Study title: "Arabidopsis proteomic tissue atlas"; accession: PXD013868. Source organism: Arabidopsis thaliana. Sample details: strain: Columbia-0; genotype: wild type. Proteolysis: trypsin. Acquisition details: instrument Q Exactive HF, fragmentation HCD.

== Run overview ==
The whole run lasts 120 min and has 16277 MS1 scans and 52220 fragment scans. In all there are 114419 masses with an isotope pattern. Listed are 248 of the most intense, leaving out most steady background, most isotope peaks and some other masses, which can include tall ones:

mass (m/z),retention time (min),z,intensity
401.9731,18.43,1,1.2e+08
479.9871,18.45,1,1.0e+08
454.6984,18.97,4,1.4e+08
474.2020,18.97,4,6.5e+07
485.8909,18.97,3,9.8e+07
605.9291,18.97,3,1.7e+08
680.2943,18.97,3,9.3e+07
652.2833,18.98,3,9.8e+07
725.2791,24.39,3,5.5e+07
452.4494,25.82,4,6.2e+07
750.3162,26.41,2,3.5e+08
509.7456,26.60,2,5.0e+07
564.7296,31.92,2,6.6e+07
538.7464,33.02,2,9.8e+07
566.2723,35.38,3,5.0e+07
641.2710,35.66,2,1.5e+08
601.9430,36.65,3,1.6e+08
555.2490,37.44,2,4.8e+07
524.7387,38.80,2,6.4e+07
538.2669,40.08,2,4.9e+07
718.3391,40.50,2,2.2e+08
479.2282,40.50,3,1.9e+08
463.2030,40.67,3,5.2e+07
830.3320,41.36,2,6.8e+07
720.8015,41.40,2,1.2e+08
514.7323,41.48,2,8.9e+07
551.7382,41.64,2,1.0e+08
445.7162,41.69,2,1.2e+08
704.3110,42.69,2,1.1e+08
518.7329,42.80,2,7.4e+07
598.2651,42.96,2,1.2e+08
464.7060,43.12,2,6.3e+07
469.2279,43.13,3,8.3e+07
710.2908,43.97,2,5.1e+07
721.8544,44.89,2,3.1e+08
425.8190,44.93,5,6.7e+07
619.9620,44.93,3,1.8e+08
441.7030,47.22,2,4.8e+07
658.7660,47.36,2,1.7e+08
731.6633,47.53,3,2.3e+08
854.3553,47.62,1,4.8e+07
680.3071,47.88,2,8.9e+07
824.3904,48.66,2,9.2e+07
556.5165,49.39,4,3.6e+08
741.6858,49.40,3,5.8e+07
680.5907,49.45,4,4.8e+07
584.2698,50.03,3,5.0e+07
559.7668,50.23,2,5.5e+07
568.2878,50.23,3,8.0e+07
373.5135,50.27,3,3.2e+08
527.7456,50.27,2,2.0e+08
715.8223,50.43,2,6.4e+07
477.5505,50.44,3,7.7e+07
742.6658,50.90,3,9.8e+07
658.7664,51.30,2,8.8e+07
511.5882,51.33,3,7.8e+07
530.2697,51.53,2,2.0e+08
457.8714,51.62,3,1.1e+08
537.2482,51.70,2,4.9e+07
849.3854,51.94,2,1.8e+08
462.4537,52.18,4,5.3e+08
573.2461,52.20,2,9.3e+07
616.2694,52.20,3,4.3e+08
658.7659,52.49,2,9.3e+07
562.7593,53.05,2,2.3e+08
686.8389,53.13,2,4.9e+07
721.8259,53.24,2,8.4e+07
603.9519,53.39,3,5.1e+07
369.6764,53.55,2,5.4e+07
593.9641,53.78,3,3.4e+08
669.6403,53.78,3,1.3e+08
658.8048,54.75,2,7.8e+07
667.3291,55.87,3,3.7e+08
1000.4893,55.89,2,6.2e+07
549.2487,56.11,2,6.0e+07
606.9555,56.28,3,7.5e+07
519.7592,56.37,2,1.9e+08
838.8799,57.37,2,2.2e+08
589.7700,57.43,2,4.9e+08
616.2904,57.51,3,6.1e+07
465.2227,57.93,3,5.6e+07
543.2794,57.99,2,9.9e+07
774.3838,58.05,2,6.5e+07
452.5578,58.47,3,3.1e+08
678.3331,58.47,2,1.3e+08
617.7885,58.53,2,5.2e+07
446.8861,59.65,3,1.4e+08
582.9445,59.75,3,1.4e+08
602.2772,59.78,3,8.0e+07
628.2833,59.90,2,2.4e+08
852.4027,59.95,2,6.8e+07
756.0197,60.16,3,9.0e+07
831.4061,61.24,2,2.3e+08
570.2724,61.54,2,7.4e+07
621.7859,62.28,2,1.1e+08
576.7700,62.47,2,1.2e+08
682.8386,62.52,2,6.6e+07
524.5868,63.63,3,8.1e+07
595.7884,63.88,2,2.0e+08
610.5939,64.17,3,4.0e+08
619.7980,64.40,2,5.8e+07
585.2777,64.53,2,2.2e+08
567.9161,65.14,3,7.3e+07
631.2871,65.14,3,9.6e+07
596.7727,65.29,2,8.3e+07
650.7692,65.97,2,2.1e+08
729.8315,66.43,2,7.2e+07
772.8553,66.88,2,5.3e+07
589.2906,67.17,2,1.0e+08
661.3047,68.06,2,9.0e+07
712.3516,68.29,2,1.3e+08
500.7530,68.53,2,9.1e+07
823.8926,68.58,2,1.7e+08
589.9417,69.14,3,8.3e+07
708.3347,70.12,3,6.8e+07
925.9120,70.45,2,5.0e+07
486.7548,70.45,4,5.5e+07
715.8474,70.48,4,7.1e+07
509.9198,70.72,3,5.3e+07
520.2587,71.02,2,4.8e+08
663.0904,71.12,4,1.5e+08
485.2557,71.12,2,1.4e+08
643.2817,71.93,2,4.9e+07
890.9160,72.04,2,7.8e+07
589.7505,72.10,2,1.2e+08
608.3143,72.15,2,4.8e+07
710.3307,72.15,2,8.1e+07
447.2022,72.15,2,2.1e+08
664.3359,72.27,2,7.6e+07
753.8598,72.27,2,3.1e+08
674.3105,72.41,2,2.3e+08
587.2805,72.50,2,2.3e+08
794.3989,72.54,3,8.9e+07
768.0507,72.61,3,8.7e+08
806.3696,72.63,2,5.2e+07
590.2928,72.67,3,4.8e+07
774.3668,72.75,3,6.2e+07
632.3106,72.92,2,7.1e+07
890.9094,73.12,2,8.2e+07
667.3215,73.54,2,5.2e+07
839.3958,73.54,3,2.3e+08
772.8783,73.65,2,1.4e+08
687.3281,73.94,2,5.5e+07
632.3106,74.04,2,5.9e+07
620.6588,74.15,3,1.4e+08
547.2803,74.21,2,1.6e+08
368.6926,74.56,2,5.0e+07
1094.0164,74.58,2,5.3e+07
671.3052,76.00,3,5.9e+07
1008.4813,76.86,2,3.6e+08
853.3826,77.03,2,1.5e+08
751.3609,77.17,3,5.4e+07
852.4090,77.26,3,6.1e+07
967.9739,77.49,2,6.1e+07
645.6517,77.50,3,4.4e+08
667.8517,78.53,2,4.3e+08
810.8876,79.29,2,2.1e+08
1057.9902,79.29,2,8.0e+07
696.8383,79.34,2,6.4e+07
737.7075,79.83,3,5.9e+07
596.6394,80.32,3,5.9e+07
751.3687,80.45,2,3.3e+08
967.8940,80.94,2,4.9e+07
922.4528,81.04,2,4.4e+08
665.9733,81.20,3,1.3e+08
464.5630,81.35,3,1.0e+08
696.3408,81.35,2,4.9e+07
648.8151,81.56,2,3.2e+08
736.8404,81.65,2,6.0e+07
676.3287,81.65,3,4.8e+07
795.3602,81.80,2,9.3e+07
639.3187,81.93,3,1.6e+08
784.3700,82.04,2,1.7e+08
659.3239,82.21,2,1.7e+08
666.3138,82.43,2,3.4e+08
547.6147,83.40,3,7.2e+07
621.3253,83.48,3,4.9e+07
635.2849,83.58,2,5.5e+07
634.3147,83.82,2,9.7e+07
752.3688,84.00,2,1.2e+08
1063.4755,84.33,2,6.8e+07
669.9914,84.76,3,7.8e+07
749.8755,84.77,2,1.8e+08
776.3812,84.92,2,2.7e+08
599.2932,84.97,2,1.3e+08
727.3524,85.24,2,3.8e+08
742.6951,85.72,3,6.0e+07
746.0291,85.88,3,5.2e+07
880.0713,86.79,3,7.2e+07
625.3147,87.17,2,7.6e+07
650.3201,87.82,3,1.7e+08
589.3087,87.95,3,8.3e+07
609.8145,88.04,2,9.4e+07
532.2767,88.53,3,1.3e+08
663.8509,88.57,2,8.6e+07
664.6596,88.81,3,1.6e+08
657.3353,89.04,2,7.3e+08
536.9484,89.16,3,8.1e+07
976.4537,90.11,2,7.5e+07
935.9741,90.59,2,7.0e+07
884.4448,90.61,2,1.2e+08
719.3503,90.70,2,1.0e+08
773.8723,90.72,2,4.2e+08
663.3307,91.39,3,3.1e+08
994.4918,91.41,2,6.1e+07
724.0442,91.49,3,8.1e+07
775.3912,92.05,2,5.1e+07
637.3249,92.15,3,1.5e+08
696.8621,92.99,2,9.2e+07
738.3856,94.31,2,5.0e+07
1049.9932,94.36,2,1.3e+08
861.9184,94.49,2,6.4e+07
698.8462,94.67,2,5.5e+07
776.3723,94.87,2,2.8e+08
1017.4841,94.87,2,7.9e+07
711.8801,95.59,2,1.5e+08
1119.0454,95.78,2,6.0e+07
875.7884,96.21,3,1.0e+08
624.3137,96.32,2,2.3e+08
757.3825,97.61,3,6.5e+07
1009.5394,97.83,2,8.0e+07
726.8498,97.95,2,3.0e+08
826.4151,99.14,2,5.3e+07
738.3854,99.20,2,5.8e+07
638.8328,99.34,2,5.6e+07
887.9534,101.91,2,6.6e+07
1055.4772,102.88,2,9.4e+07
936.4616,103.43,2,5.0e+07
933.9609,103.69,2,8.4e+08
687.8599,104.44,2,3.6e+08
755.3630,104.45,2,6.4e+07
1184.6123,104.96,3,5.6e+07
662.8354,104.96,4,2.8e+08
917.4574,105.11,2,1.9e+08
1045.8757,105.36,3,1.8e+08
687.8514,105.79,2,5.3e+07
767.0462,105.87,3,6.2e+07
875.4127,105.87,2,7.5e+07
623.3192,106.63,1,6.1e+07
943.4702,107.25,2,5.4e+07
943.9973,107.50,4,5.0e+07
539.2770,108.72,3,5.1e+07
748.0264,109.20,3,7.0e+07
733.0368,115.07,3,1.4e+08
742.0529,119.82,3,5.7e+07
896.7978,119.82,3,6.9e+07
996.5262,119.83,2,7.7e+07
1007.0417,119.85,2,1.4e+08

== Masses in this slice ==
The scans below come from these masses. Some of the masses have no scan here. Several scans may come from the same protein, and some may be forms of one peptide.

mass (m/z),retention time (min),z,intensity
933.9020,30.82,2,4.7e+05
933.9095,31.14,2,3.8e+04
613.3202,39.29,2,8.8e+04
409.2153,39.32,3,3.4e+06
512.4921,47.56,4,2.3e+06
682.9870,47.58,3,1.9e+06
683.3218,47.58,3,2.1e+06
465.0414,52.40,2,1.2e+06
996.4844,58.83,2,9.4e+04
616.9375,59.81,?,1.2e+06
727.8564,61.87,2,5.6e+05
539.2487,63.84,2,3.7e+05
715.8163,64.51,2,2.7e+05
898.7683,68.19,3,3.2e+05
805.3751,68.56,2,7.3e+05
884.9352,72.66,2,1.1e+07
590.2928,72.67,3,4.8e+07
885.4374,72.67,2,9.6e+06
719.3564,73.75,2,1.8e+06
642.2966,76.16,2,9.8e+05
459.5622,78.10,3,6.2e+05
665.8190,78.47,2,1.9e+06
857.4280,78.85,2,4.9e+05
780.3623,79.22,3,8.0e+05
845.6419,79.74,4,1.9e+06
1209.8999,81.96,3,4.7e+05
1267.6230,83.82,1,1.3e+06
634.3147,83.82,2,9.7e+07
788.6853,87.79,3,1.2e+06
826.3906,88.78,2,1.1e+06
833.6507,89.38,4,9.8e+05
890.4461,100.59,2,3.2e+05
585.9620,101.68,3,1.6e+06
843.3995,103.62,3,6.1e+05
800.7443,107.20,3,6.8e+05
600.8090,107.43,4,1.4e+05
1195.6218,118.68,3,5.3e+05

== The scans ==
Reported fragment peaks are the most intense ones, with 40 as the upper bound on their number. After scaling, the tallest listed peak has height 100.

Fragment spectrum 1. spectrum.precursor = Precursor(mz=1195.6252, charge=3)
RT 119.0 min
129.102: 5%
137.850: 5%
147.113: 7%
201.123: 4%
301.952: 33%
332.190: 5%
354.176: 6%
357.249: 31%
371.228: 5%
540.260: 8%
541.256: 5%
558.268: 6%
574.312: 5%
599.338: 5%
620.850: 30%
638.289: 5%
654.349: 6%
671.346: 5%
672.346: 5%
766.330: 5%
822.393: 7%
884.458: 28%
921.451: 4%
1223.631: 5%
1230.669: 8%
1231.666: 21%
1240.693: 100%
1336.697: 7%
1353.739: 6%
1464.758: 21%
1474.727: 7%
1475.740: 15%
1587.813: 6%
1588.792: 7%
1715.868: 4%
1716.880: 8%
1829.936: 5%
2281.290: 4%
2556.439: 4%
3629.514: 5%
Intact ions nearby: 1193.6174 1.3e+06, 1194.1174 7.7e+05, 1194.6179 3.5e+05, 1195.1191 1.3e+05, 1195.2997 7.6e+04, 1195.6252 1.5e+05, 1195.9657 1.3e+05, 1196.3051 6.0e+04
Assigned peaks: y1 (147.113), y3 (357.249), y11 (1240.693), y11 2+ (620.850), b2 (201.123), b4 (371.228), b12 (1223.631), b13 (1336.697), b14 (1464.758), y1-H2O (129.102)
Proposed peptide: SLVAIGTHDLDTLQGPFTYEALPPTDINFVPLK via the M+2 peak
Match confidence: fairly confident, 85%
Source protein: Phenylalanine--tRNA ligase beta subunit, cytoplasmic (At1g72550, Q9SGE9)

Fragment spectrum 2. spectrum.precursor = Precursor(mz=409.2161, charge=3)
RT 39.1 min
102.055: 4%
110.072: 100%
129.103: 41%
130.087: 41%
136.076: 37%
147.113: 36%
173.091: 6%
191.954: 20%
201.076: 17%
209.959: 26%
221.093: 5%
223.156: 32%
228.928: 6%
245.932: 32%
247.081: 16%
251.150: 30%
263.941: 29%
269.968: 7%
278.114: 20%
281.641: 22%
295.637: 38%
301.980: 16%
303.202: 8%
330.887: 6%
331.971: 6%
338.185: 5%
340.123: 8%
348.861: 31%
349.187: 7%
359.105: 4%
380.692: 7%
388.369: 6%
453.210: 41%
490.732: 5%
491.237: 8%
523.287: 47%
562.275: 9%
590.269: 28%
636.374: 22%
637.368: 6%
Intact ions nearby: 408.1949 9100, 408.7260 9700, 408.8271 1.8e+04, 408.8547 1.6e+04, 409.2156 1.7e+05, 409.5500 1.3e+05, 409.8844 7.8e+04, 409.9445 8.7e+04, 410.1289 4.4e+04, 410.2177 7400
Assigned peaks: y1 (147.113), y3 (303.202), y5 (523.287), y6 (636.374), b2 (251.150), b3 (338.185), b4 (453.210), b5 (590.269), b5 2+ (295.637), b7 2+ (380.692), b9 2+ (490.732), y1-H2O (129.103), y1-NH3 (130.087), a2 (223.156), a5 (562.275), int. GY (221.093), int. GYG (278.114), int. SDH (340.123), imm. H (110.072), imm. Y (136.076)
Proposed peptide: HISDHLGYGVK
Match confidence: confident, 99%
Source protein: Probable UDP-arabinopyranose mutase 5 (RGP5, Q9FFD2)

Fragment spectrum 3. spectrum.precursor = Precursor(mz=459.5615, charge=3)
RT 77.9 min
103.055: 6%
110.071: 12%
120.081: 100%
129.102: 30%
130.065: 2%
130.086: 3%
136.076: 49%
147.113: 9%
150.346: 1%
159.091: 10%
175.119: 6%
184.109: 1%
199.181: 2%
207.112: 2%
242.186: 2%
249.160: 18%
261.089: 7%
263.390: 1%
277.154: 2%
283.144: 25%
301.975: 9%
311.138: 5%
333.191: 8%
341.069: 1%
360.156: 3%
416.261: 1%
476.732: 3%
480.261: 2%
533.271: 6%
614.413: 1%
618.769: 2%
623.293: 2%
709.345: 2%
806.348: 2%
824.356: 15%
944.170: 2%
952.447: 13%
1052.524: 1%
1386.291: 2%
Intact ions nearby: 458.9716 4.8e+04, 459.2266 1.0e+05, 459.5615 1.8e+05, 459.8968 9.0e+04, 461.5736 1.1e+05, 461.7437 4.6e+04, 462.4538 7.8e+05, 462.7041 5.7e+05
Assigned peaks: y1 (147.113), y2 (333.191), y3 (480.261), y6 (824.356), y7 (952.447), y7 2+ (476.732), y8 2+ (533.271), b2 (311.138), y1-H2O (129.102), y1-NH3 (130.086), y6-H2O (806.348), a2 (283.144), int. IK (242.186), int. YI-CO (249.160), int. YI (277.154), imm. F (120.081), imm. Y (136.076), imm. W (159.091)
Proposed peptide: FYIKDDNFWK via the M+1 peak
Match confidence: confident, 99%
Source protein: Beta-galactosidase 17 (BGAL17, Q93Z24)

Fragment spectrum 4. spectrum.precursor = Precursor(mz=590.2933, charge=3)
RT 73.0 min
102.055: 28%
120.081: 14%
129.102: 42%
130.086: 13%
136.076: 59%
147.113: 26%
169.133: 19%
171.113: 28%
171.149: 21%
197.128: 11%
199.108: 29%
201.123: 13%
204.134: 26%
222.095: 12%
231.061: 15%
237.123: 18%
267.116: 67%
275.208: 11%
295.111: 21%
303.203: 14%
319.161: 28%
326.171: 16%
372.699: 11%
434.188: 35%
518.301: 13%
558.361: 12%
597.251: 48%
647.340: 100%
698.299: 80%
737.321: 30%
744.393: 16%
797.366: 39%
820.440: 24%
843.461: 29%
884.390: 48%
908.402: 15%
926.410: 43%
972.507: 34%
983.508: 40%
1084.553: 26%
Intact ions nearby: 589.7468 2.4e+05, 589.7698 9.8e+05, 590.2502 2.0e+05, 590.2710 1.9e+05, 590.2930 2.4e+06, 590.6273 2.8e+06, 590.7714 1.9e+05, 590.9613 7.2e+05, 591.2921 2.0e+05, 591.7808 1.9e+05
Assigned peaks: y1 (147.113), y2 (204.134), y3 (319.161), y4 (434.188), y5 (597.251), y6 (698.299), y7 (797.366), y8 (926.410), b4 (518.301), b5 (647.340), b6 (744.393), b6 2+ (372.699), b7 (843.461), b8 (972.507), y1-H2O (129.102), y1-NH3 (130.086), y8-H2O (908.402), int. PV-CO (169.133), int. PV (197.128), int. VT (201.123), int. DD (231.061), int. EPV (326.171), imm. E (102.055), imm. F (120.081), imm. Y (136.076)
Proposed peptide: KFEIEPVEVTYDDGK
Match confidence: confident, 99%
Source protein: Phenylalanine--tRNA ligase beta subunit, cytoplasmic (At1g72550, Q9SGE9)

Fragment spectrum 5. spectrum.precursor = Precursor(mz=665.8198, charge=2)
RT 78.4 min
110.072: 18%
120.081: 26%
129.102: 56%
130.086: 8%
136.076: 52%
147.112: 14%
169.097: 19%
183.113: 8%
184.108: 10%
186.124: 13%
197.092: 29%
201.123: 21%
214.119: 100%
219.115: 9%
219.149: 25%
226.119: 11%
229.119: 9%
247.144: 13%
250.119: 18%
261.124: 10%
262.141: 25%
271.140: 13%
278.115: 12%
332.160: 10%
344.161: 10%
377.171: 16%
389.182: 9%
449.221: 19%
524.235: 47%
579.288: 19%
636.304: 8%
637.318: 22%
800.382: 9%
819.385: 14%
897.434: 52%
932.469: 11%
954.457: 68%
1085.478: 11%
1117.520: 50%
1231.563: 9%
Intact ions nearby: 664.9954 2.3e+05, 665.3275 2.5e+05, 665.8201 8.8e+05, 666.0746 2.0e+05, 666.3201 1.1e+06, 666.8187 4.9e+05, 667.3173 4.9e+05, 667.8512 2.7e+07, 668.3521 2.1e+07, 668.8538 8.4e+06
Assigned peaks: y1 (147.112), y2 (262.141), y3 (377.171), y4 (524.235), y5 (637.318), y6 (800.382), y7 (897.434), y7 2+ (449.221), y9 (1117.520), y10 (1231.563), b2 (214.119), y1-H2O (129.102), y1-NH3 (130.086), b2-NH3 (197.092), a2 (186.124), int. NY-CO (250.119), int. PY (261.124), int. NY (278.115), int. PYIFD (636.304), imm. F (120.081), imm. Y (136.076)
Proposed peptide: VNYGPYIFDDK
Match confidence: confident, 99%
Source protein: Beta-galactosidase 17 (BGAL17, Q93Z24)

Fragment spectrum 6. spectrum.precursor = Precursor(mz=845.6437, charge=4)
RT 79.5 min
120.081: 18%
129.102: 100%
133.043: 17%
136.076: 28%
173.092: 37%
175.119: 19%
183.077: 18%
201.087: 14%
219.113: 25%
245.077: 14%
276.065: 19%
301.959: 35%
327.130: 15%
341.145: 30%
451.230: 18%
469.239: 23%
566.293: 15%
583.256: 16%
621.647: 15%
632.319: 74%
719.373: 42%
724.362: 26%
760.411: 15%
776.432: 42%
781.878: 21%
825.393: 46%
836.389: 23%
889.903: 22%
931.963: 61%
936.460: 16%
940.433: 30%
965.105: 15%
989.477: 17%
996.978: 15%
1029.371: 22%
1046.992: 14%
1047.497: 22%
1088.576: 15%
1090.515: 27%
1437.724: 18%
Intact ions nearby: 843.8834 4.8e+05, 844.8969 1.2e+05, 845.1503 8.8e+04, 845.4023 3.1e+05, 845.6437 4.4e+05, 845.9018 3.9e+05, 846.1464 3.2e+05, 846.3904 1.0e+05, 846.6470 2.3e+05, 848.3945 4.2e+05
Assigned peaks: y1 (175.119), y5 (632.319), y6 (760.411), y9 (1088.576), y11 (1437.724), y11 2+ (719.373), y15 2+ (931.963), y15 3+ (621.647), y16 2+ (989.477), y17 2+ (1046.992), y18 2+ (1090.515), b2 (201.087), b2-H2O (183.077), b4-H2O (341.145), b5-H2O (469.239), b6-H2O (566.293), b8-H2O (776.432), b9-H2O (936.460), a2 (173.092), int. DE (245.077), int. C(+57.02)D (276.065), int. PDN (327.130), int. PPLC(+57.02)D (583.256), imm. C(cam) (133.043), imm. Y (136.076), y17 2+ isotope (1047.497)
Proposed peptide: EAGTKPPLC(+57.02)DESDDPDNVWYTNLKPC(+57.02)ISR via the M+2 peak
Match confidence: fairly confident, 90%
Source protein: Probable methyltransferase PMT11 (At2g39750, O22285)

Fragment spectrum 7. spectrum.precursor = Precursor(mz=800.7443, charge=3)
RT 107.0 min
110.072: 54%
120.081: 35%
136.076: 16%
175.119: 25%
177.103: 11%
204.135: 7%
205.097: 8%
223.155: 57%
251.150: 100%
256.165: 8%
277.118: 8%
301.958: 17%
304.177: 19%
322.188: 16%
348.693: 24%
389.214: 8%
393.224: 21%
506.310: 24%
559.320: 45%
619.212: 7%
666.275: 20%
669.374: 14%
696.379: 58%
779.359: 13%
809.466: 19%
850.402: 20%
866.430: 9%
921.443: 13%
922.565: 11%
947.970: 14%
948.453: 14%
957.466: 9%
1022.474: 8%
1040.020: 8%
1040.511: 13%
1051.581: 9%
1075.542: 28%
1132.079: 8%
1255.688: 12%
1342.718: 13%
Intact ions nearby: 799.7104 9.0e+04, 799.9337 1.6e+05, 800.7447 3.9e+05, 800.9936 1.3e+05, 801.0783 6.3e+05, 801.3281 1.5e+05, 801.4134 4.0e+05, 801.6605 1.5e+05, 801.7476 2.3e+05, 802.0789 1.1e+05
Assigned peaks: y1 (175.119), y3 (389.214), y5 (559.320), y6 (696.379), y6 2+ (348.693), y7 (809.466), y9 (1051.581), y11 (1255.688), y12 (1342.718), y16 2+ (866.430), y17 2+ (947.970), y19 2+ (1040.020), y20 2+ (1075.542), y21 2+ (1132.079), b2 (251.150), b3 (322.188), b4 (393.224), b5 (506.310), b6 (669.374), b9 (957.466), b17 2+ (921.443), b3-H2O (304.177), b10-H2O (1040.511), a2 (223.155), int. GF-CO (177.103), int. GF (205.097), int. LAA (256.165), int. FE (277.118), imm. H (110.072), imm. F (120.081), imm. Y (136.076)
Proposed peptide: HLAALYC(+57.02)GATSGFELIHGLVDR
Match confidence: confident, 99%
Source protein: Phenylalanine--tRNA ligase beta subunit, cytoplasmic (At1g72550, Q9SGE9)

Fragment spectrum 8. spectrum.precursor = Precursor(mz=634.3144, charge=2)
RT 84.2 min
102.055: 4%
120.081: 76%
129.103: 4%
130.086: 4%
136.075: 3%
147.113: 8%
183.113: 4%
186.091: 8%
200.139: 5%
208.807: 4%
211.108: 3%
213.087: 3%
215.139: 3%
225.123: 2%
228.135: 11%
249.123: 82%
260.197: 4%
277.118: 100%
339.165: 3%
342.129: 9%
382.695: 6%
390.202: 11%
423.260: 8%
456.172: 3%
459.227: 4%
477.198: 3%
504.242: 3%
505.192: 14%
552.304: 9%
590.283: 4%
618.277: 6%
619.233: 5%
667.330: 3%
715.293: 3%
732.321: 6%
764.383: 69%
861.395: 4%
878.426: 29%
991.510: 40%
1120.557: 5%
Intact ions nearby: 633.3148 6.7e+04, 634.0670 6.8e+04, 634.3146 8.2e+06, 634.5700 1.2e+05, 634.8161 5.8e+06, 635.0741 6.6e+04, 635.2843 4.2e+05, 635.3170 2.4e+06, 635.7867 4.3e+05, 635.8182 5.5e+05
Assigned peaks: y1 (147.113), y2 (260.197), y3 (423.260), y4 (552.304), y5 (667.330), y6 (764.383), y6 2+ (382.695), y7 (878.426), y8 (991.510), y9 (1120.557), b2 (277.118), b3 (390.202), b4 (504.242), y1-H2O (129.103), y1-NH3 (130.086), y7-NH3 (861.395), a2 (249.123), int. LN-CO (200.139), int. PD (213.087), int. LN (228.135), int. PDE (342.129), int. NPDE (456.172), int. PDEY (505.192), int. PDEYI (618.277), imm. E (102.055), imm. F (120.081), imm. Y (136.075)
Proposed peptide: FELNPDEYIK
Match confidence: confident, 99%
Source protein: Jacalin-related lectin 23 (JAL23, O80948)

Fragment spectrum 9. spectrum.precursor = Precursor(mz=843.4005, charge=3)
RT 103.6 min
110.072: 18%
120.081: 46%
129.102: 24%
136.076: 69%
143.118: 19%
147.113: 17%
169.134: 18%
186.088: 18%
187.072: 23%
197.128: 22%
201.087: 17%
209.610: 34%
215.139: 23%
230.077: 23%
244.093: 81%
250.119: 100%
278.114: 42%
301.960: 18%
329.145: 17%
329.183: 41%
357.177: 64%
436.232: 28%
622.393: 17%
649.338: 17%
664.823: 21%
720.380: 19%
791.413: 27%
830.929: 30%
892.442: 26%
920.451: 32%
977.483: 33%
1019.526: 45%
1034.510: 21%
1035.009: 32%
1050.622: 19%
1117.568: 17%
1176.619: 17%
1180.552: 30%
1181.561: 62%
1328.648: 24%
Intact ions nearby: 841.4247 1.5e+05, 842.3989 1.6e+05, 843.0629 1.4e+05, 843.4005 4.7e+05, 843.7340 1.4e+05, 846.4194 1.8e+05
Assigned peaks: y4 (436.232), y6 (649.338), y7 (720.380), y8 (791.413), y9 (920.451), y10 (1019.526), y17 2+ (892.442), y19 2+ (977.483), y20 2+ (1034.510), b2 (187.072), b3 (244.093), imm. H (110.072), imm. F (120.081), y20 2+ isotope (1035.009)
Proposed peptide: AN(+0.98)GSENGLNDLEHGVVEAANVGFGR via the M+1 peak
Match confidence: fairly confident, 85%
Alternatives: ANGSEN(+0.98)GLNDLEHGVVEAANVGFGR via the M+1 peak - doubtful, 5%
Source protein: ABC transporter B family member 27 (ABCB27, Q0WML0)

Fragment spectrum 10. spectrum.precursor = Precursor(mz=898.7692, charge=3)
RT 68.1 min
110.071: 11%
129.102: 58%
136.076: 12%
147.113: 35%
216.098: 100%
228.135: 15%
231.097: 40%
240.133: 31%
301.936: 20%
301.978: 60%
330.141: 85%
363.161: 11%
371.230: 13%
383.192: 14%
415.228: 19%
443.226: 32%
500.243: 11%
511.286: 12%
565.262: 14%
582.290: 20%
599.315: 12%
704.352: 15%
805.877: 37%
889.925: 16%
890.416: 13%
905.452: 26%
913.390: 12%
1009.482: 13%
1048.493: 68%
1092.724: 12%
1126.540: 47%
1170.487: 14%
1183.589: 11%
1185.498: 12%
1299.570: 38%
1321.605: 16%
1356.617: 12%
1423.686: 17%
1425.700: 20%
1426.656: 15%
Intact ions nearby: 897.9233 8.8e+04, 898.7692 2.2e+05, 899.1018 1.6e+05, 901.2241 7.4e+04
Assigned peaks: y1 (147.113), y10 (1299.570), y19 2+ (1048.493), y21 2+ (1126.540), b2 (216.098), b3 (330.141), b4 (443.226), b5 (500.243), b6 (599.315), y1-H2O (129.102), y9-NH3 (1185.498), b6-NH3 (582.290), a4 (415.228), int. NL (228.135), int. PGEV (383.192), int. PGEVK (511.286), imm. Y (136.076)
Proposed peptide: TNNLGVGASAPGEVKPEDDIYEQYK
Match confidence: fairly confident, 90%
Source protein: SURP and G-patch domain-containing protein 1-like protein (At3g52120, Q94C11)

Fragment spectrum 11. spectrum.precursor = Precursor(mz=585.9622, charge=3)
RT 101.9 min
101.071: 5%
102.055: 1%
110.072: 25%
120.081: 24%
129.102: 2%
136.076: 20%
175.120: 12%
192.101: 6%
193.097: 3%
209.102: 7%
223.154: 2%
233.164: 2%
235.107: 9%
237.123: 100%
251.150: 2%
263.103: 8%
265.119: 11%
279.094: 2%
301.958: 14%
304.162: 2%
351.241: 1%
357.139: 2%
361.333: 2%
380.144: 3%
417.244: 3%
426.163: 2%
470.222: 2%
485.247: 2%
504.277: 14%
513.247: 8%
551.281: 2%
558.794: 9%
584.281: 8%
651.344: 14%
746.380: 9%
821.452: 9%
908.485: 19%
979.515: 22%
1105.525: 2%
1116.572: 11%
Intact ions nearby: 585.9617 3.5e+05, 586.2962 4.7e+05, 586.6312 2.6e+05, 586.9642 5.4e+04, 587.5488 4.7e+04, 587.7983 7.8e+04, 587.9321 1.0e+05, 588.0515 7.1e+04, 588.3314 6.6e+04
Assigned peaks: y1 (175.120), y2 (304.162), y3 (417.244), y4 (504.277), y5 (651.344), y7 (821.452), y8 (908.485), y9 (979.515), y10 (1116.572), y10 2+ (558.794), y13 2+ (746.380), b2 (265.119), b3 (380.144), b10 (1105.525), a2 (237.123), int. HA (209.102), int. LH-CO (223.154), int. FS (235.107), int. LH (251.150), int. DF (263.103), int. YDF (426.163), int. DFLH (513.247), imm. E (102.055), imm. H (110.072), imm. F (120.081), imm. Y (136.076)
Proposed peptide: TYDFLHASGLFSIER
Match confidence: confident, 99%
Source protein: Probable methyltransferase PMT11 (At2g39750, O22285)

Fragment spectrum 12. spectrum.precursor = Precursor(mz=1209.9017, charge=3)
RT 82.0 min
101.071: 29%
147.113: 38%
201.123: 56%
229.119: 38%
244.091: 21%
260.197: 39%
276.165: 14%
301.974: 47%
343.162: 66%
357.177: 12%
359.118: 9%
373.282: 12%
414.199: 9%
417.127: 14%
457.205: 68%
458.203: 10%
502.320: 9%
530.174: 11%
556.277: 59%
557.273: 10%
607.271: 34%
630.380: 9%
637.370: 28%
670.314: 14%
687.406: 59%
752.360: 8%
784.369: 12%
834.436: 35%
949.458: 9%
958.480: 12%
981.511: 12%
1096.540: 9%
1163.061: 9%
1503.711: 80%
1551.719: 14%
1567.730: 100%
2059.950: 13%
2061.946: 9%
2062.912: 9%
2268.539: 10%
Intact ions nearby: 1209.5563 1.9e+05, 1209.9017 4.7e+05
Assigned peaks: no assignments
Proposed peptide: none found

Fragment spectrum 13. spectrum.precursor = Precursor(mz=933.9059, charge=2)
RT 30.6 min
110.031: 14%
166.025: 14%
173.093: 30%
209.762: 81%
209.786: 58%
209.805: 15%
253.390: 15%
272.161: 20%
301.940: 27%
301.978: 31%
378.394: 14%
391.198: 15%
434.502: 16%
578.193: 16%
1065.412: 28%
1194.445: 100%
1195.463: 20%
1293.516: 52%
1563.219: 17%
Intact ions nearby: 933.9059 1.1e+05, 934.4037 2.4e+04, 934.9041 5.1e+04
Assigned peaks: y3 (391.198), y9 (1065.412), y10 (1194.445), y11 (1293.516), b2 (173.093), b3 (272.161)
Proposed peptide: TAVSSQVESDNDDQSER
Match confidence: fairly confident, 90%
Source protein: hypothetical protein (AT9943_LOCUS22167, A0A7G2FI30)

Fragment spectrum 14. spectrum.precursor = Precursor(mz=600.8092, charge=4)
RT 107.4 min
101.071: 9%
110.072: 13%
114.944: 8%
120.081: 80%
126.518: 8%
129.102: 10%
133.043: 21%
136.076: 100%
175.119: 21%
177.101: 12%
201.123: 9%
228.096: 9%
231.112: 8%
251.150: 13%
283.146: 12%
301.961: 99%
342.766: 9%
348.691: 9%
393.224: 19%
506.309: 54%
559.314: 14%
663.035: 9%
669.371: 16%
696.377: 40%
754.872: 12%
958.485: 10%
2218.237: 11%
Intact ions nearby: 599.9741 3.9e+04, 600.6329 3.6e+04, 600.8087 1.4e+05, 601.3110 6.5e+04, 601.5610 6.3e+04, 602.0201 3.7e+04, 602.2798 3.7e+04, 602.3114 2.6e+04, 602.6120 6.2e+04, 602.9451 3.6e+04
The same neutral mass as scan 7, in a different charge state and at about the same time. Shared peaks include scan 7's b2, b4, b5, b6, y1, y5, y6 and y6 2+.
Assigned peaks: y1 (175.119), y5 (559.314), y6 (696.377), y6 2+ (348.691), b2 (251.150), b4 (393.224), b5 (506.309), b6 (669.371), imm. H (110.072), imm. F (120.081), imm. C(cam) (133.043), imm. Y (136.076)
Proposed peptide: HLAALYC(+57.02)GATSGFELIHGLVDR
Match confidence: fairly confident, 90%
Source protein: Phenylalanine--tRNA ligase beta subunit, cytoplasmic (At1g72550, Q9SGE9)

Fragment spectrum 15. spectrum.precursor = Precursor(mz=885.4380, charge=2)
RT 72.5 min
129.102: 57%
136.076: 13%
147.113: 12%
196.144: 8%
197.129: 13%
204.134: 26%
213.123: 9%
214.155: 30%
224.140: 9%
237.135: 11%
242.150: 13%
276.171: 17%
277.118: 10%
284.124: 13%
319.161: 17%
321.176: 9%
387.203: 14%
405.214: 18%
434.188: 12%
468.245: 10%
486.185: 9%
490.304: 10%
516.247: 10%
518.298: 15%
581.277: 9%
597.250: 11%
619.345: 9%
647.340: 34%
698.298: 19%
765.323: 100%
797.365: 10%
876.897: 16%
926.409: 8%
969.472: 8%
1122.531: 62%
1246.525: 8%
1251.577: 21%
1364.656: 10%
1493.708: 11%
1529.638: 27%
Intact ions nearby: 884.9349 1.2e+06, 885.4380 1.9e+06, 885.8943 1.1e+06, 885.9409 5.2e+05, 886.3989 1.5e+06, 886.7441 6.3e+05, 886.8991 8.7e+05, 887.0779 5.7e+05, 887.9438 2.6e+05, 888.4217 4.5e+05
Assigned peaks: y1 (147.113), y2 (204.134), y3 (319.161), y4 (434.188), y5 (597.250), y6 (698.298), y7 (797.365), y8 (926.409), y10 (1122.531), y11 (1251.577), y12 (1364.656), y13 (1493.708), b2 (276.171), b3 (405.214), b4 (518.298), b5 (647.340), y1-H2O (129.102), b3-H2O (387.203), a4 (490.304), a5 (619.345), int. PV (197.129), int. FE (277.118), imm. Y (136.076)
Proposed peptide: KFEIEPVEVTYDDGK via the M+1 peak
Match confidence: confident, 99%
Source protein: Phenylalanine--tRNA ligase beta subunit, cytoplasmic (At1g72550, Q9SGE9)

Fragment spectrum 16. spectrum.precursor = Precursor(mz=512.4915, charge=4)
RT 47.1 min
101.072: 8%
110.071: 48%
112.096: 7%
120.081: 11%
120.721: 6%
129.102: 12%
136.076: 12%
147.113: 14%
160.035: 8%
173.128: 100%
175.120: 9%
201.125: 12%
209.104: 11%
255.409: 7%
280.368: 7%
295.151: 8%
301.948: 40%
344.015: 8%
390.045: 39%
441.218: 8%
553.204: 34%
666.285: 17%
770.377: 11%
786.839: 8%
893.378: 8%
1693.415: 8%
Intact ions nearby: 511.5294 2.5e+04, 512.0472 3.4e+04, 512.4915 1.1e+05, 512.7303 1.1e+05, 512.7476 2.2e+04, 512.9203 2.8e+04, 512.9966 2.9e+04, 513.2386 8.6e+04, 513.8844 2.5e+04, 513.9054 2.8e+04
Assigned peaks: y1 (175.120), y3 (441.218), y6 (770.377), b2 (209.104), b5 (553.204), b6 (666.285), imm. Q (101.072), imm. H (110.071)
Proposed peptide: AHDDNLPAQESVSELHER
Match confidence: fairly confident, 90%
Source protein: Myosin-binding protein 1 (MYOB1, F4HXQ7)

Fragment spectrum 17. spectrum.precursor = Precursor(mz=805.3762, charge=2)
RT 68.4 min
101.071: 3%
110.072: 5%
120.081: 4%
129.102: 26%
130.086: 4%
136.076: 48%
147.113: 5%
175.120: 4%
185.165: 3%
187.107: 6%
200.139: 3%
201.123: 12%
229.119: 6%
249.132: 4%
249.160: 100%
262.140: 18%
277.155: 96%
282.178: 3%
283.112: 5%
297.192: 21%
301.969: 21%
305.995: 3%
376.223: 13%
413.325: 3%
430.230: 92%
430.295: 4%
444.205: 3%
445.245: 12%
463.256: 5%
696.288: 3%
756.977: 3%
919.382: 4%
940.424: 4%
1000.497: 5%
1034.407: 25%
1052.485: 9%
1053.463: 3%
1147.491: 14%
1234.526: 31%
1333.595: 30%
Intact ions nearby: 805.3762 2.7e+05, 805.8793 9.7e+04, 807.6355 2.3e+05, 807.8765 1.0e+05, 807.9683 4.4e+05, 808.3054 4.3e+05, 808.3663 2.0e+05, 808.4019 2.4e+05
Assigned peaks: y2 (262.140), y4 (430.230), y8 (919.382), y9 (1034.407), y10 (1147.491), y11 (1234.526), y12 (1333.595), b2 (277.155), b3 (376.223), b4 (463.256), b4-H2O (445.245), a2 (249.160), int. VS (187.107), int. AK (200.139), int. SI (201.123), int. ID (229.119), int. PAK (297.192), imm. Y (136.076)
Proposed peptide: YIVSIDDDC(+57.02)VPAKD
Match confidence: confident, 99%
Source protein: Probable UDP-arabinopyranose mutase 5 (RGP5, Q9FFD2)

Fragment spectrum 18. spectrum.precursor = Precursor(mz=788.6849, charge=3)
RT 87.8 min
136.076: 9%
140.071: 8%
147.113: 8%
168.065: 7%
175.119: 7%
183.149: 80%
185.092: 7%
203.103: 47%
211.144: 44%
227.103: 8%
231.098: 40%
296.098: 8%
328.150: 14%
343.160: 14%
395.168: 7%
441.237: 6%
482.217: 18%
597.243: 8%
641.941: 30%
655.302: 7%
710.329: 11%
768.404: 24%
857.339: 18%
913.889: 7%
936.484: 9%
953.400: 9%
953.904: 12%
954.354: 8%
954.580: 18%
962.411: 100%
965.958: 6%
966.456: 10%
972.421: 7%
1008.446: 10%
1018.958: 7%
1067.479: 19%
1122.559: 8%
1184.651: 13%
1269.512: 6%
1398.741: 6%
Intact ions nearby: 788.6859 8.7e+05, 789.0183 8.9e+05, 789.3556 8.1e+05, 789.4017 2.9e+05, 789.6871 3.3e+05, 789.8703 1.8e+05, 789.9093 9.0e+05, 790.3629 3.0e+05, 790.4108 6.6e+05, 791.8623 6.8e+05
Assigned peaks: y1 (175.119), y3 (482.217), y4 (597.243), y5 (710.329), y7 (972.421), y9 (1269.512), y13 2+ (857.339), y14 2+ (913.889), y15 2+ (962.411), y16 2+ (1018.958), y17 2+ (1067.479), b2 (231.098), b3 (328.150), b4 (441.237), y15-H2O 2+ (953.400), y15-NH3 2+ (953.904), a2 (203.103), int. PL-CO (183.149), int. PL (211.144), int. EP (227.103), int. PLTNND (655.302)
Proposed peptide: TEPLPLTNNDHC(+57.02)FDIDFC(+57.02)R
Match confidence: confident, 99%
Source protein: Zinc finger protein CONSTANS-LIKE 5 (COL5, Q9FHH8)

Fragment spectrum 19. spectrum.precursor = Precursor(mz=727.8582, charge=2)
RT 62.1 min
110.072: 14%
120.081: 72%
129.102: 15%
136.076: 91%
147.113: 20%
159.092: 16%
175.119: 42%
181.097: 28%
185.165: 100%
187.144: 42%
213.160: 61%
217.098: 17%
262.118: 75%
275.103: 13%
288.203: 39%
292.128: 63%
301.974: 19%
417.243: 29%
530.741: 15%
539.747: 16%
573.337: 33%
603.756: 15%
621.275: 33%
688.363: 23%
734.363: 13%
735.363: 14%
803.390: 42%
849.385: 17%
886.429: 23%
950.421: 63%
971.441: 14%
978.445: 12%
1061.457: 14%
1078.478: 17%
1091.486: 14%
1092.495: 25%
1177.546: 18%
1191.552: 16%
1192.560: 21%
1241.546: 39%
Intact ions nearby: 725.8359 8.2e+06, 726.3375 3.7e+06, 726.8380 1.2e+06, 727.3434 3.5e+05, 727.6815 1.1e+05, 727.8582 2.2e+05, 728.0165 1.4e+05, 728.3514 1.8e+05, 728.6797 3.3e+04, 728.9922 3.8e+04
Assigned peaks: y1 (175.119), y2 (288.203), y3 (417.243), y5 (573.337), y6 (688.363), y7 (803.390), y8 (950.421), y9 (1078.478), y9 2+ (539.747), y10 (1241.546), y10 2+ (621.275), b2 (213.160), y8-CH4SO (886.429), y9-NH3 (1061.457), y9-H2O 2+ (530.741), y10-CH4SO (1177.546), a2 (185.165), int. YQ (292.128), imm. Y (136.076)
Proposed peptide: LVYQM(+15.99)DDGVELR via the M+1 peak
Match confidence: confident, 99%
Source protein: Structural maintenance of chromosomes protein 1 (SMC1, Q6Q1P4)

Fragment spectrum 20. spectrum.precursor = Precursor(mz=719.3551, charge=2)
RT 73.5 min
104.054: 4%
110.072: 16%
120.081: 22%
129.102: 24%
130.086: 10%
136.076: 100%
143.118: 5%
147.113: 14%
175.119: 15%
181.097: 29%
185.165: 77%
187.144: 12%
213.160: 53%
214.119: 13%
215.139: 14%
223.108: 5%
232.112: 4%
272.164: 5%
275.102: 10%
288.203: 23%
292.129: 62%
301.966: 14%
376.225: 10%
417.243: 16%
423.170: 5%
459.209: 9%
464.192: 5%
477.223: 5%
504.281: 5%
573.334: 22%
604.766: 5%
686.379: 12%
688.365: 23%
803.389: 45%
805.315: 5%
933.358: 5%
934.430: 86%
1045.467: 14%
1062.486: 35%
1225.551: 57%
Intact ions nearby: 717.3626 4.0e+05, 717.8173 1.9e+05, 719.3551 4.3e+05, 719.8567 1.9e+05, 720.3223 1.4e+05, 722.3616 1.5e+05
Assigned peaks: y1 (175.119), y2 (288.203), y3 (417.243), y5 (573.334), y6 (688.365), y7 (803.389), y8 (934.430), y9 (1062.486), y10 (1225.551), b2 (213.160), b3 (376.225), b4 (504.281), y8-NH3 2+ (459.209), y9-NH3 (1045.467), y10-NH3 2+ (604.766), a2 (185.165), int. YQ (292.129), int. YQM (423.170), imm. M (104.054), imm. Y (136.076)
Proposed peptide: LVYQMDDGVELR
Match confidence: confident, 99%
Source protein: Structural maintenance of chromosomes protein 1 (SMC1, Q6Q1P4)

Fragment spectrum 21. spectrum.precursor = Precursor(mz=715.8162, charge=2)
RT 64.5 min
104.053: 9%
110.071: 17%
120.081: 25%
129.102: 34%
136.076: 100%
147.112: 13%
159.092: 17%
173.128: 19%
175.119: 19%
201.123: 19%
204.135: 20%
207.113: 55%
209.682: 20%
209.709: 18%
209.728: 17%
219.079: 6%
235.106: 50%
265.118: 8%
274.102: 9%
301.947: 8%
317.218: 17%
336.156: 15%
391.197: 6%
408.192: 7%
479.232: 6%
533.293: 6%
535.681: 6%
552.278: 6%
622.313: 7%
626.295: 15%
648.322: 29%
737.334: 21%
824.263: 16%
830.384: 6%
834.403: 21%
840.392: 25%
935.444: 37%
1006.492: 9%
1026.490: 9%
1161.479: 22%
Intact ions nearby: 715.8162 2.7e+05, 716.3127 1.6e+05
Assigned peaks: y1 (147.112), y2 (204.135), y4 (408.192), y5 (479.232), y6 (626.295), y8 (840.392), y10 (1026.490), b2 (219.079), y1-H2O (129.102), imm. M (104.053), imm. F (120.081)
Proposed peptide: MSGESVDVFAGM(+15.99)GK
Match confidence: confident, 99%
Source protein: non-specific serine/threonine protein kinase (AT9943_LOCUS9667, A0A7G2EHJ6)

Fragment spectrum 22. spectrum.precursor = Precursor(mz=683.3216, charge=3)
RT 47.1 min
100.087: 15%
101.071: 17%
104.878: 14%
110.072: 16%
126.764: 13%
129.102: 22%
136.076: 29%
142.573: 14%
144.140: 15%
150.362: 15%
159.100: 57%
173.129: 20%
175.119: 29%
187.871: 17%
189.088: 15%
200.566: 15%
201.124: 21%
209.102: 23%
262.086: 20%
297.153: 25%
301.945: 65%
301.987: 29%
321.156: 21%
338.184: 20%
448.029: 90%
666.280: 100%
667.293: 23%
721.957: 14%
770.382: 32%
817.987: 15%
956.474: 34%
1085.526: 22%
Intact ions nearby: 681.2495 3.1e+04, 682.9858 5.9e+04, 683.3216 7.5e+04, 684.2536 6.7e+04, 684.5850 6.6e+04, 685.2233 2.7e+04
Assigned peaks: y1 (175.119), y6 (770.382), y8 (956.474), y9 (1085.526), b2 (209.102), b6 (666.280), int. PAQ (297.153), imm. Q (101.071), imm. H (110.072)
Proposed peptide: AHDDNLPAQESVSELHER via the M+1 peak
Match confidence: fairly confident, 90%
Source protein: Myosin-binding protein 1 (MYOB1, F4HXQ7)

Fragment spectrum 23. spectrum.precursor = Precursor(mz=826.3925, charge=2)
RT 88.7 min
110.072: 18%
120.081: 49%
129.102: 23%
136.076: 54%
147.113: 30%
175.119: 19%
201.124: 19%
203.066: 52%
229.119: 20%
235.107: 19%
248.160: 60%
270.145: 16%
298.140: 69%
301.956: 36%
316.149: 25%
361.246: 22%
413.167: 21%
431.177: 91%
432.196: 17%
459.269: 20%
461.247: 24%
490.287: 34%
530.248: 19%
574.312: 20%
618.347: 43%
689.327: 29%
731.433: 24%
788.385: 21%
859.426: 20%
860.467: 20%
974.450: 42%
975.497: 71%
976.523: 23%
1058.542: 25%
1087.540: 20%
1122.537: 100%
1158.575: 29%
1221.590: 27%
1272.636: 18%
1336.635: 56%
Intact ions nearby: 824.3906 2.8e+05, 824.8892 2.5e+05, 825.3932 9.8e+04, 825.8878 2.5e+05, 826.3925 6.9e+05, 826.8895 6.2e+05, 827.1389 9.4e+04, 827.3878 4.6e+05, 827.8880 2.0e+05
Assigned peaks: y1 (147.113), y2 (248.160), y3 (361.246), y4 (490.287), y5 (618.347), y6 (731.433), y7 (860.467), y8 (975.497), y9 (1122.537), y10 (1221.590), y11 (1336.635), b2 (203.066), b3 (316.149), b4 (431.177), b5 (530.248), y1-H2O (129.102), y9-CH4SO (1058.542), y11-CH4SO (1272.636), b3-H2O (298.140), b4-H2O (413.167), int. SI (201.124), int. ID (229.119)
Proposed peptide: DSIDVM(+15.99)DEIQEITK
Match confidence: confident, 99%
Source protein: Probable methyltransferase PMT11 (At2g39750, O22285)

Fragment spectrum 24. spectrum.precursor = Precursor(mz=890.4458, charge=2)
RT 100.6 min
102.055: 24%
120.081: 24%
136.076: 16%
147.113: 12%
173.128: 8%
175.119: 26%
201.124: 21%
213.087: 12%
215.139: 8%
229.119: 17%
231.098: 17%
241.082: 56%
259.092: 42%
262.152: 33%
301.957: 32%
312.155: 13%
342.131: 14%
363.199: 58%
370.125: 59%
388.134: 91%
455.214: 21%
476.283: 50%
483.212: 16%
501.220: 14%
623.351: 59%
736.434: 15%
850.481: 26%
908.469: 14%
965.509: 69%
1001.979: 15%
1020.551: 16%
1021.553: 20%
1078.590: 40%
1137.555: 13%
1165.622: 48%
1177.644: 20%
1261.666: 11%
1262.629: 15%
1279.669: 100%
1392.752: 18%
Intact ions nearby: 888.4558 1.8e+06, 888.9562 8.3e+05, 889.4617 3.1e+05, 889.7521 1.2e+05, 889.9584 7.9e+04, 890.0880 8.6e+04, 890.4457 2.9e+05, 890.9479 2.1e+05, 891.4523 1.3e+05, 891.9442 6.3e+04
Assigned peaks: y1 (175.119), y2 (262.152), y3 (363.199), y4 (476.283), y5 (623.351), y6 (736.434), y7 (850.481), y8 (965.509), y9 (1078.590), y10 (1165.622), y11 (1279.669), y12 (1392.752), b2 (259.092), b3 (388.134), b4 (501.220), y11-H2O (1261.666), y11-NH3 (1262.629), b2-H2O (241.082), b3-H2O (370.125), b4-H2O (483.212), a1 (102.055), a2 (231.098), int. SL-CO (173.128), int. SL (201.124), int. LT (215.139), int. LD (229.119), imm. F (120.081)
Proposed peptide: EEEINSLDNLFLTSR
Match confidence: confident, 99%
Source protein: Myosin-binding protein 1 (MYOB1, F4HXQ7)

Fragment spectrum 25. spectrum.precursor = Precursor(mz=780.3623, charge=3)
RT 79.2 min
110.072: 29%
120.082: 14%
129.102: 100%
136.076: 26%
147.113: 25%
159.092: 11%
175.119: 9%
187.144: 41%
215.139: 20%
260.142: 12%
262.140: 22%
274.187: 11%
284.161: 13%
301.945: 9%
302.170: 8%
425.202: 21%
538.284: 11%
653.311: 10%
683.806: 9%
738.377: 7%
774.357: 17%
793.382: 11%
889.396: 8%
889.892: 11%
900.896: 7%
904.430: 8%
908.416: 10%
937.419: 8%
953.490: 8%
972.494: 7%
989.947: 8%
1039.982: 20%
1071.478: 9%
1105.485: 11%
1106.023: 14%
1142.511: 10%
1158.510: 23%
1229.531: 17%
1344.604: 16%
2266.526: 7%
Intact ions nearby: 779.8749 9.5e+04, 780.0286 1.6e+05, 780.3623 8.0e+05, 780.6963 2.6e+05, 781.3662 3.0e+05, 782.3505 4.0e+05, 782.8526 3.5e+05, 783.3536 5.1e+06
Assigned peaks: y1 (147.113), y2 (262.140), y3 (425.202), y4 (538.284), y5 (653.311), y9 (1142.511), y10 (1229.531), y11 2+ (683.806), y14 2+ (889.396), y17 2+ (1039.982), y18 2+ (1105.485), b2 (260.142), b8 (972.494), b15 2+ (900.896), y1-H2O (129.102), y15-NH3 2+ (937.419), prec-NH3 3+ (774.357), int. TSI-H2O (284.161), int. TSI (302.170), imm. H (110.072), imm. F (120.082), imm. Y (136.076), y14 2+ isotope (889.892)
Proposed peptide: KMTSIFTYHSTC(+57.02)LDDIYDK via the M+1 peak
Match confidence: confident, 99%
Source protein: non-specific serine/threonine protein kinase (AT9943_LOCUS9667, A0A7G2EHJ6)

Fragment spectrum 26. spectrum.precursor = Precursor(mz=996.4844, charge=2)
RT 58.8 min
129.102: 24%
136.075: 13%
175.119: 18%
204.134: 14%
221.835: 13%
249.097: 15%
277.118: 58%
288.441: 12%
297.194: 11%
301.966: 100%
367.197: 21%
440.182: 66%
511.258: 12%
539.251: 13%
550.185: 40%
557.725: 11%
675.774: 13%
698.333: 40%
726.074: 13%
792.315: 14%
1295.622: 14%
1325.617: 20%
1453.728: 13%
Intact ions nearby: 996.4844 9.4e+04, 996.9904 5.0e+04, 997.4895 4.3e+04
Assigned peaks: y2 (204.134), y3 (367.197), y6 (698.333), y12 (1325.617), y13 (1453.728), b2 (277.118), b3 (440.182), b4 (539.251), y1-H2O (129.102), a4 (511.258), imm. Y (136.075)
Proposed peptide: FEYVKEDGQVVTTEYGK
Match confidence: fairly confident, 90%
Source protein: Jacalin-related lectin 23 (JAL23, O80948)

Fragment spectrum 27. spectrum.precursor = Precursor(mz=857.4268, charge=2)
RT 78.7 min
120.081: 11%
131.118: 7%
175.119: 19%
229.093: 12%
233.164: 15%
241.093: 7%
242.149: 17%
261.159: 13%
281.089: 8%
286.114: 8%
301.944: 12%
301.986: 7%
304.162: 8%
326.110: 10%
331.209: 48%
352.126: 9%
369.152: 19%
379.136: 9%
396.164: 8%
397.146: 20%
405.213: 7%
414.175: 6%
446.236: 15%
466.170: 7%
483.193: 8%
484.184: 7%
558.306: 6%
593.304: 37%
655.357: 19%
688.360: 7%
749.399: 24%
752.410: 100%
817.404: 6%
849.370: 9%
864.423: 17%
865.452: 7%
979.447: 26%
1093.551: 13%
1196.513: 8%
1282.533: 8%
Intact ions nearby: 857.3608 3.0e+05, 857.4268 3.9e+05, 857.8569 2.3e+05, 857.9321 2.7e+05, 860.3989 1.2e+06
Assigned peaks: y4 (558.306), y5 (655.357), y6 (752.410), b2 (261.159), b7 (849.370), a2 (233.164), imm. F (120.081)
Proposed peptide: IFEESNEIPPPWQK
Match confidence: fairly confident, 90%
Source protein: Probable metal-nicotianamine transporter YSL7 (YSL7, Q9SHY2)

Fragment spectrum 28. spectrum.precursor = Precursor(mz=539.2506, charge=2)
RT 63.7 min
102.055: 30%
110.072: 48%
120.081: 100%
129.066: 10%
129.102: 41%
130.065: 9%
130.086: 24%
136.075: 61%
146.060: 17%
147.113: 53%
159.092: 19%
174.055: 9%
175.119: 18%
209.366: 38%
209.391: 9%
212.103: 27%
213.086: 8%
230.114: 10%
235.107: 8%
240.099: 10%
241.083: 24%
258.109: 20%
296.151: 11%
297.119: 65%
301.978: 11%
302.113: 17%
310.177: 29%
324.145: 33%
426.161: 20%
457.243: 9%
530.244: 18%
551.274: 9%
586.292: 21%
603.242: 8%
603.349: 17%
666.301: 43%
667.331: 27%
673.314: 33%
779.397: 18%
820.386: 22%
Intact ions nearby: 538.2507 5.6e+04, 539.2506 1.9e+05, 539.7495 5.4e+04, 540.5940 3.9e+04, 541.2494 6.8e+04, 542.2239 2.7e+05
Assigned peaks: y1 (147.113), y2 (310.177), y3 (457.243), y4 (586.292), y5 (673.314), y6 (820.386), b2 (258.109), y1-H2O (129.102), y1-NH3 (130.086), b2-H2O (240.099), b2-NH3 (241.083), b5-H2O (603.242), a2 (230.114), prec-H2O 2+ (530.244), int. FS (235.107), imm. E (102.055), imm. F (120.081), imm. Y (136.075)
Proposed peptide: QEFSEFYK
Match confidence: confident, 99%
Source protein: 26S proteasome non-ATPase regulatory subunit 13 homolog B (RPN9B, Q8GYA6)

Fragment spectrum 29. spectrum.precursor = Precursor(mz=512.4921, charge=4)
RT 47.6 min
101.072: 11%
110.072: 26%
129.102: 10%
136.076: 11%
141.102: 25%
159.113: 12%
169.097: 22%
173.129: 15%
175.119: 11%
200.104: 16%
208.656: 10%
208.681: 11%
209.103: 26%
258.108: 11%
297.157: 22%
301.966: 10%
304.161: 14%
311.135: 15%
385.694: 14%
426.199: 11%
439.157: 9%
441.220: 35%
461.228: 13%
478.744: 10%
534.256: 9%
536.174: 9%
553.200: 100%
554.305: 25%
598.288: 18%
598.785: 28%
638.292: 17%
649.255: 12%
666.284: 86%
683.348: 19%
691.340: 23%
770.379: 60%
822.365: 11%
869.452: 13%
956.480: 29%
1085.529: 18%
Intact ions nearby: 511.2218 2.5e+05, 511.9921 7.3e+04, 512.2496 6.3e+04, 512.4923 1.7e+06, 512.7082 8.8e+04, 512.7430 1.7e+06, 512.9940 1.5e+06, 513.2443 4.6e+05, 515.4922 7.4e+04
Same precursor as scan 16. The peaks in common include that scan's b2, b5, b6, y1, y3 and y6.
Assigned peaks: y1 (175.119), y2 (304.161), y3 (441.220), y4 (554.305), y5 (683.348), y6 (770.379), y6 2+ (385.694), y7 (869.452), y8 (956.480), y8 2+ (478.744), y9 (1085.529), y12 2+ (691.340), y12 3+ (461.228), b2 (209.103), b4 (439.157), b5 (553.200), b6 (666.284), y9-H2O 2+ (534.256), y10-H2O 2+ (598.288), y10-NH3 2+ (598.785), b5-NH3 (536.174), b6-NH3 (649.255), a6 (638.292), int. PA-CO (141.102), int. PA (169.097), int. AQ (200.104), int. QE (258.108), int. PAQ (297.157), int. PAQE (426.199), imm. Q (101.072), imm. H (110.072)
Proposed peptide: AHDDNLPAQESVSELHER
Match confidence: confident, 99%
Source protein: Myosin-binding protein 1 (MYOB1, F4HXQ7)

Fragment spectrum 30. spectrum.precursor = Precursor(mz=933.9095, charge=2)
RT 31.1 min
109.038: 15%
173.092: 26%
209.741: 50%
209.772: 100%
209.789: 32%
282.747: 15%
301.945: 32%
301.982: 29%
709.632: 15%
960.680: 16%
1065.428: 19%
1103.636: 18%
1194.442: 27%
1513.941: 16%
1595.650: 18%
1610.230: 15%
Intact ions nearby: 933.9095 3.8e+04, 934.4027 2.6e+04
Same precursor as scan 13. Shared peaks include scan 13's b2, y9 and y10.
Assigned peaks: y9 (1065.428), y10 (1194.442), y14 (1595.650), b2 (173.092)
Proposed peptide: TAVSSQVESDNDDQSER
Match confidence: fairly confident, 90%
Source protein: hypothetical protein (AT9943_LOCUS22167, A0A7G2FI30)

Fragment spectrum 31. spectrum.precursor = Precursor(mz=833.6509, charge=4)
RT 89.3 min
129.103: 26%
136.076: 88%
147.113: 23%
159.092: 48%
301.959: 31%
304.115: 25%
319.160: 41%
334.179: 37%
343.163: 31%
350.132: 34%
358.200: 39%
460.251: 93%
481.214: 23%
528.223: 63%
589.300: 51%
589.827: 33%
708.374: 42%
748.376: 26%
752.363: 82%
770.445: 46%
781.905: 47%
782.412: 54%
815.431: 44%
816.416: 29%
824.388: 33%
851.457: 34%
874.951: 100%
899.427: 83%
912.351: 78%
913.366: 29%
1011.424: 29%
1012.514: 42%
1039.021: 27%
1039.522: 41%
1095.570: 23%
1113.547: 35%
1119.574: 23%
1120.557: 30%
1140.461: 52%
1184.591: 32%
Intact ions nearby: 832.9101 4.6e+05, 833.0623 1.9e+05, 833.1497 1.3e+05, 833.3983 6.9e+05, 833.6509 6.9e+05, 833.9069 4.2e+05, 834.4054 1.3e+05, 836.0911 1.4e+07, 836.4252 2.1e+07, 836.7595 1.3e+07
Assigned peaks: y1 (147.113), y12 2+ (708.374), y13 2+ (781.905), y14 2+ (874.951), y17 2+ (1039.021), y18 2+ (1095.570), b5 (528.223), b9 (912.351), b10 (1011.424), b11 (1140.461), y1-H2O (129.103), int. LND (343.163), imm. Y (136.076), imm. W (159.092), y13 2+ isotope (782.412), y17 2+ isotope (1039.522)
Proposed peptide: C(+57.02)PVGNPDGDVELNDVWFAYPSRPSHM(+15.99)ILK via the M+2 peak
Match confidence: fairly confident, 85%
Source protein: ABC transporter B family member 27 (ABCB27, Q0WML0)

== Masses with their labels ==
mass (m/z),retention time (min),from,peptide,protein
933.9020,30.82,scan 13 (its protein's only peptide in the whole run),TAVSSQVESDNDDQSER,hypothetical protein (A0A7G2FI30) (rests on one peptide)
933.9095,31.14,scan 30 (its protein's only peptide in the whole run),TAVSSQVESDNDDQSER,hypothetical protein (A0A7G2FI30) (rests on one peptide)
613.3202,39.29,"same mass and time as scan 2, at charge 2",HISDHLGYGVK,RGP5
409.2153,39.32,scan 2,HISDHLGYGVK,RGP5
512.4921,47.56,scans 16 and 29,AHDDNLPAQESVSELHER,MYOB1
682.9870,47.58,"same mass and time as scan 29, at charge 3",AHDDNLPAQESVSELHER,MYOB1
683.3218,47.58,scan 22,AHDDNLPAQESVSELHER via the M+1 peak,MYOB1
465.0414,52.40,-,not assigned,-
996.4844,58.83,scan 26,FEYVKEDGQVVTTEYGK,JAL23
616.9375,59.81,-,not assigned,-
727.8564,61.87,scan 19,LVYQM(+15.99)DDGVELR via the M+1 peak,SMC1
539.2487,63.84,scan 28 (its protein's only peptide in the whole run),QEFSEFYK,RPN9B (rests on one peptide)
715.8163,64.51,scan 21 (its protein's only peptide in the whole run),MSGESVDVFAGM(+15.99)GK,non-specific serine/threonine protein kinase (A0A7G2EHJ6) (rests on one peptide)
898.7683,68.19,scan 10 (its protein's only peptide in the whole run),TNNLGVGASAPGEVKPEDDIYEQYK,At3g52120 (rests on one peptide)
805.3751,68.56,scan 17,YIVSIDDDC(+57.02)VPAKD,RGP5
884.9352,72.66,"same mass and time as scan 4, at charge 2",KFEIEPVEVTYDDGK,At1g72550
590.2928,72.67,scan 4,KFEIEPVEVTYDDGK,At1g72550
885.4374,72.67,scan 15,KFEIEPVEVTYDDGK via the M+1 peak,At1g72550
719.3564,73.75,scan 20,LVYQMDDGVELR,SMC1
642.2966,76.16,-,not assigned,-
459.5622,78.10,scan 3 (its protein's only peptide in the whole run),FYIKDDNFWK via the M+1 peak,BGAL17 (rests on one peptide)
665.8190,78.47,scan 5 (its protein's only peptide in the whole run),VNYGPYIFDDK,BGAL17 (rests on one peptide)
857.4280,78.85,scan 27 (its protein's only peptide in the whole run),IFEESNEIPPPWQK,YSL7 (rests on one peptide)
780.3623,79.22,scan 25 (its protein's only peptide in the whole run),KMTSIFTYHSTC(+57.02)LDDIYDK via the M+1 peak,non-specific serine/threonine protein kinase (A0A7G2EHJ6) (rests on one peptide)
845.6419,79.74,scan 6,EAGTKPPLC(+57.02)DESDDPDNVWYTNLKPC(+57.02)ISR via the M+2 peak,At2g39750
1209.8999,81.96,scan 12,not assigned,-
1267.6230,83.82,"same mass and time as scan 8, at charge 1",FELNPDEYIK,JAL23
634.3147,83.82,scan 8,FELNPDEYIK,JAL23
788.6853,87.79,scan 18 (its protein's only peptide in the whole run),TEPLPLTNNDHC(+57.02)FDIDFC(+57.02)R,COL5 (rests on one peptide)
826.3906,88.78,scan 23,DSIDVM(+15.99)DEIQEITK,At2g39750
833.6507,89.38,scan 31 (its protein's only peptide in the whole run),C(+57.02)PVGNPDGDVELNDVWFAYPSRPSHM(+15.99)ILK via the M+2 peak,ABCB27 (rests on one peptide)
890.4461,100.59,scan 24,EEEINSLDNLFLTSR,MYOB1
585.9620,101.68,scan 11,TYDFLHASGLFSIER,At2g39750
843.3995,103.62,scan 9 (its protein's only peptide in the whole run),AN(+0.98)GSENGLNDLEHGVVEAANVGFGR via the M+1 peak,ABCB27 (rests on one peptide)
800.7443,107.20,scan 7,HLAALYC(+57.02)GATSGFELIHGLVDR,At1g72550
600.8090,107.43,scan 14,HLAALYC(+57.02)GATSGFELIHGLVDR,At1g72550
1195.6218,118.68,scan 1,SLVAIGTHDLDTLQGPFTYEALPPTDINFVPLK via the M+2 peak,At1g72550

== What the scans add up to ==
- Scans 1, 4, 7, 14 and 15: 3 peptides of Phenylalanine--tRNA ligase beta subunit, cytoplasmic (At1g72550, Q9SGE9). These scans cover residues 156-188, 282-296 and 496-517 of its 598 residues.
- Scans 2 and 17: 2 peptides of Probable UDP-arabinopyranose mutase 5 (RGP5, Q9FFD2). These scans cover residues 95-108 and 248-258 of its 348 residues.
- Scans 3 and 5: 2 peptides of Beta-galactosidase 17 (BGAL17, Q93Z24). These scans cover residues 63-72 and 532-542 of its 697 residues.
- Scans 6, 11 and 23: 3 peptides of Probable methyltransferase PMT11 (At2g39750, O22285). These scans cover residues 455-483, 610-624 and 650-663 of its 694 residues.
- Scans 8 and 26: 2 peptides of Jacalin-related lectin 23 (JAL23, O80948). These scans cover residues 44-60 and 224-233 of its 459 residues.
- Scans 9 and 31: 2 peptides of ABC transporter B family member 27 (ABCB27, Q0WML0). These scans cover residues 35-59 and 387-415 of its 644 residues.
- Scans 16, 22, 24 and 29: 2 peptides of Myosin-binding protein 1 (MYOB1, F4HXQ7). These scans cover residues 369-383 and 1045-1062 of its 1113 residues.
- Scans 21 and 25: 2 peptides of non-specific serine/threonine protein kinase (AT9943_LOCUS9667, A0A7G2EHJ6). These scans cover residues 460-478 and 494-507 of its 536 residues.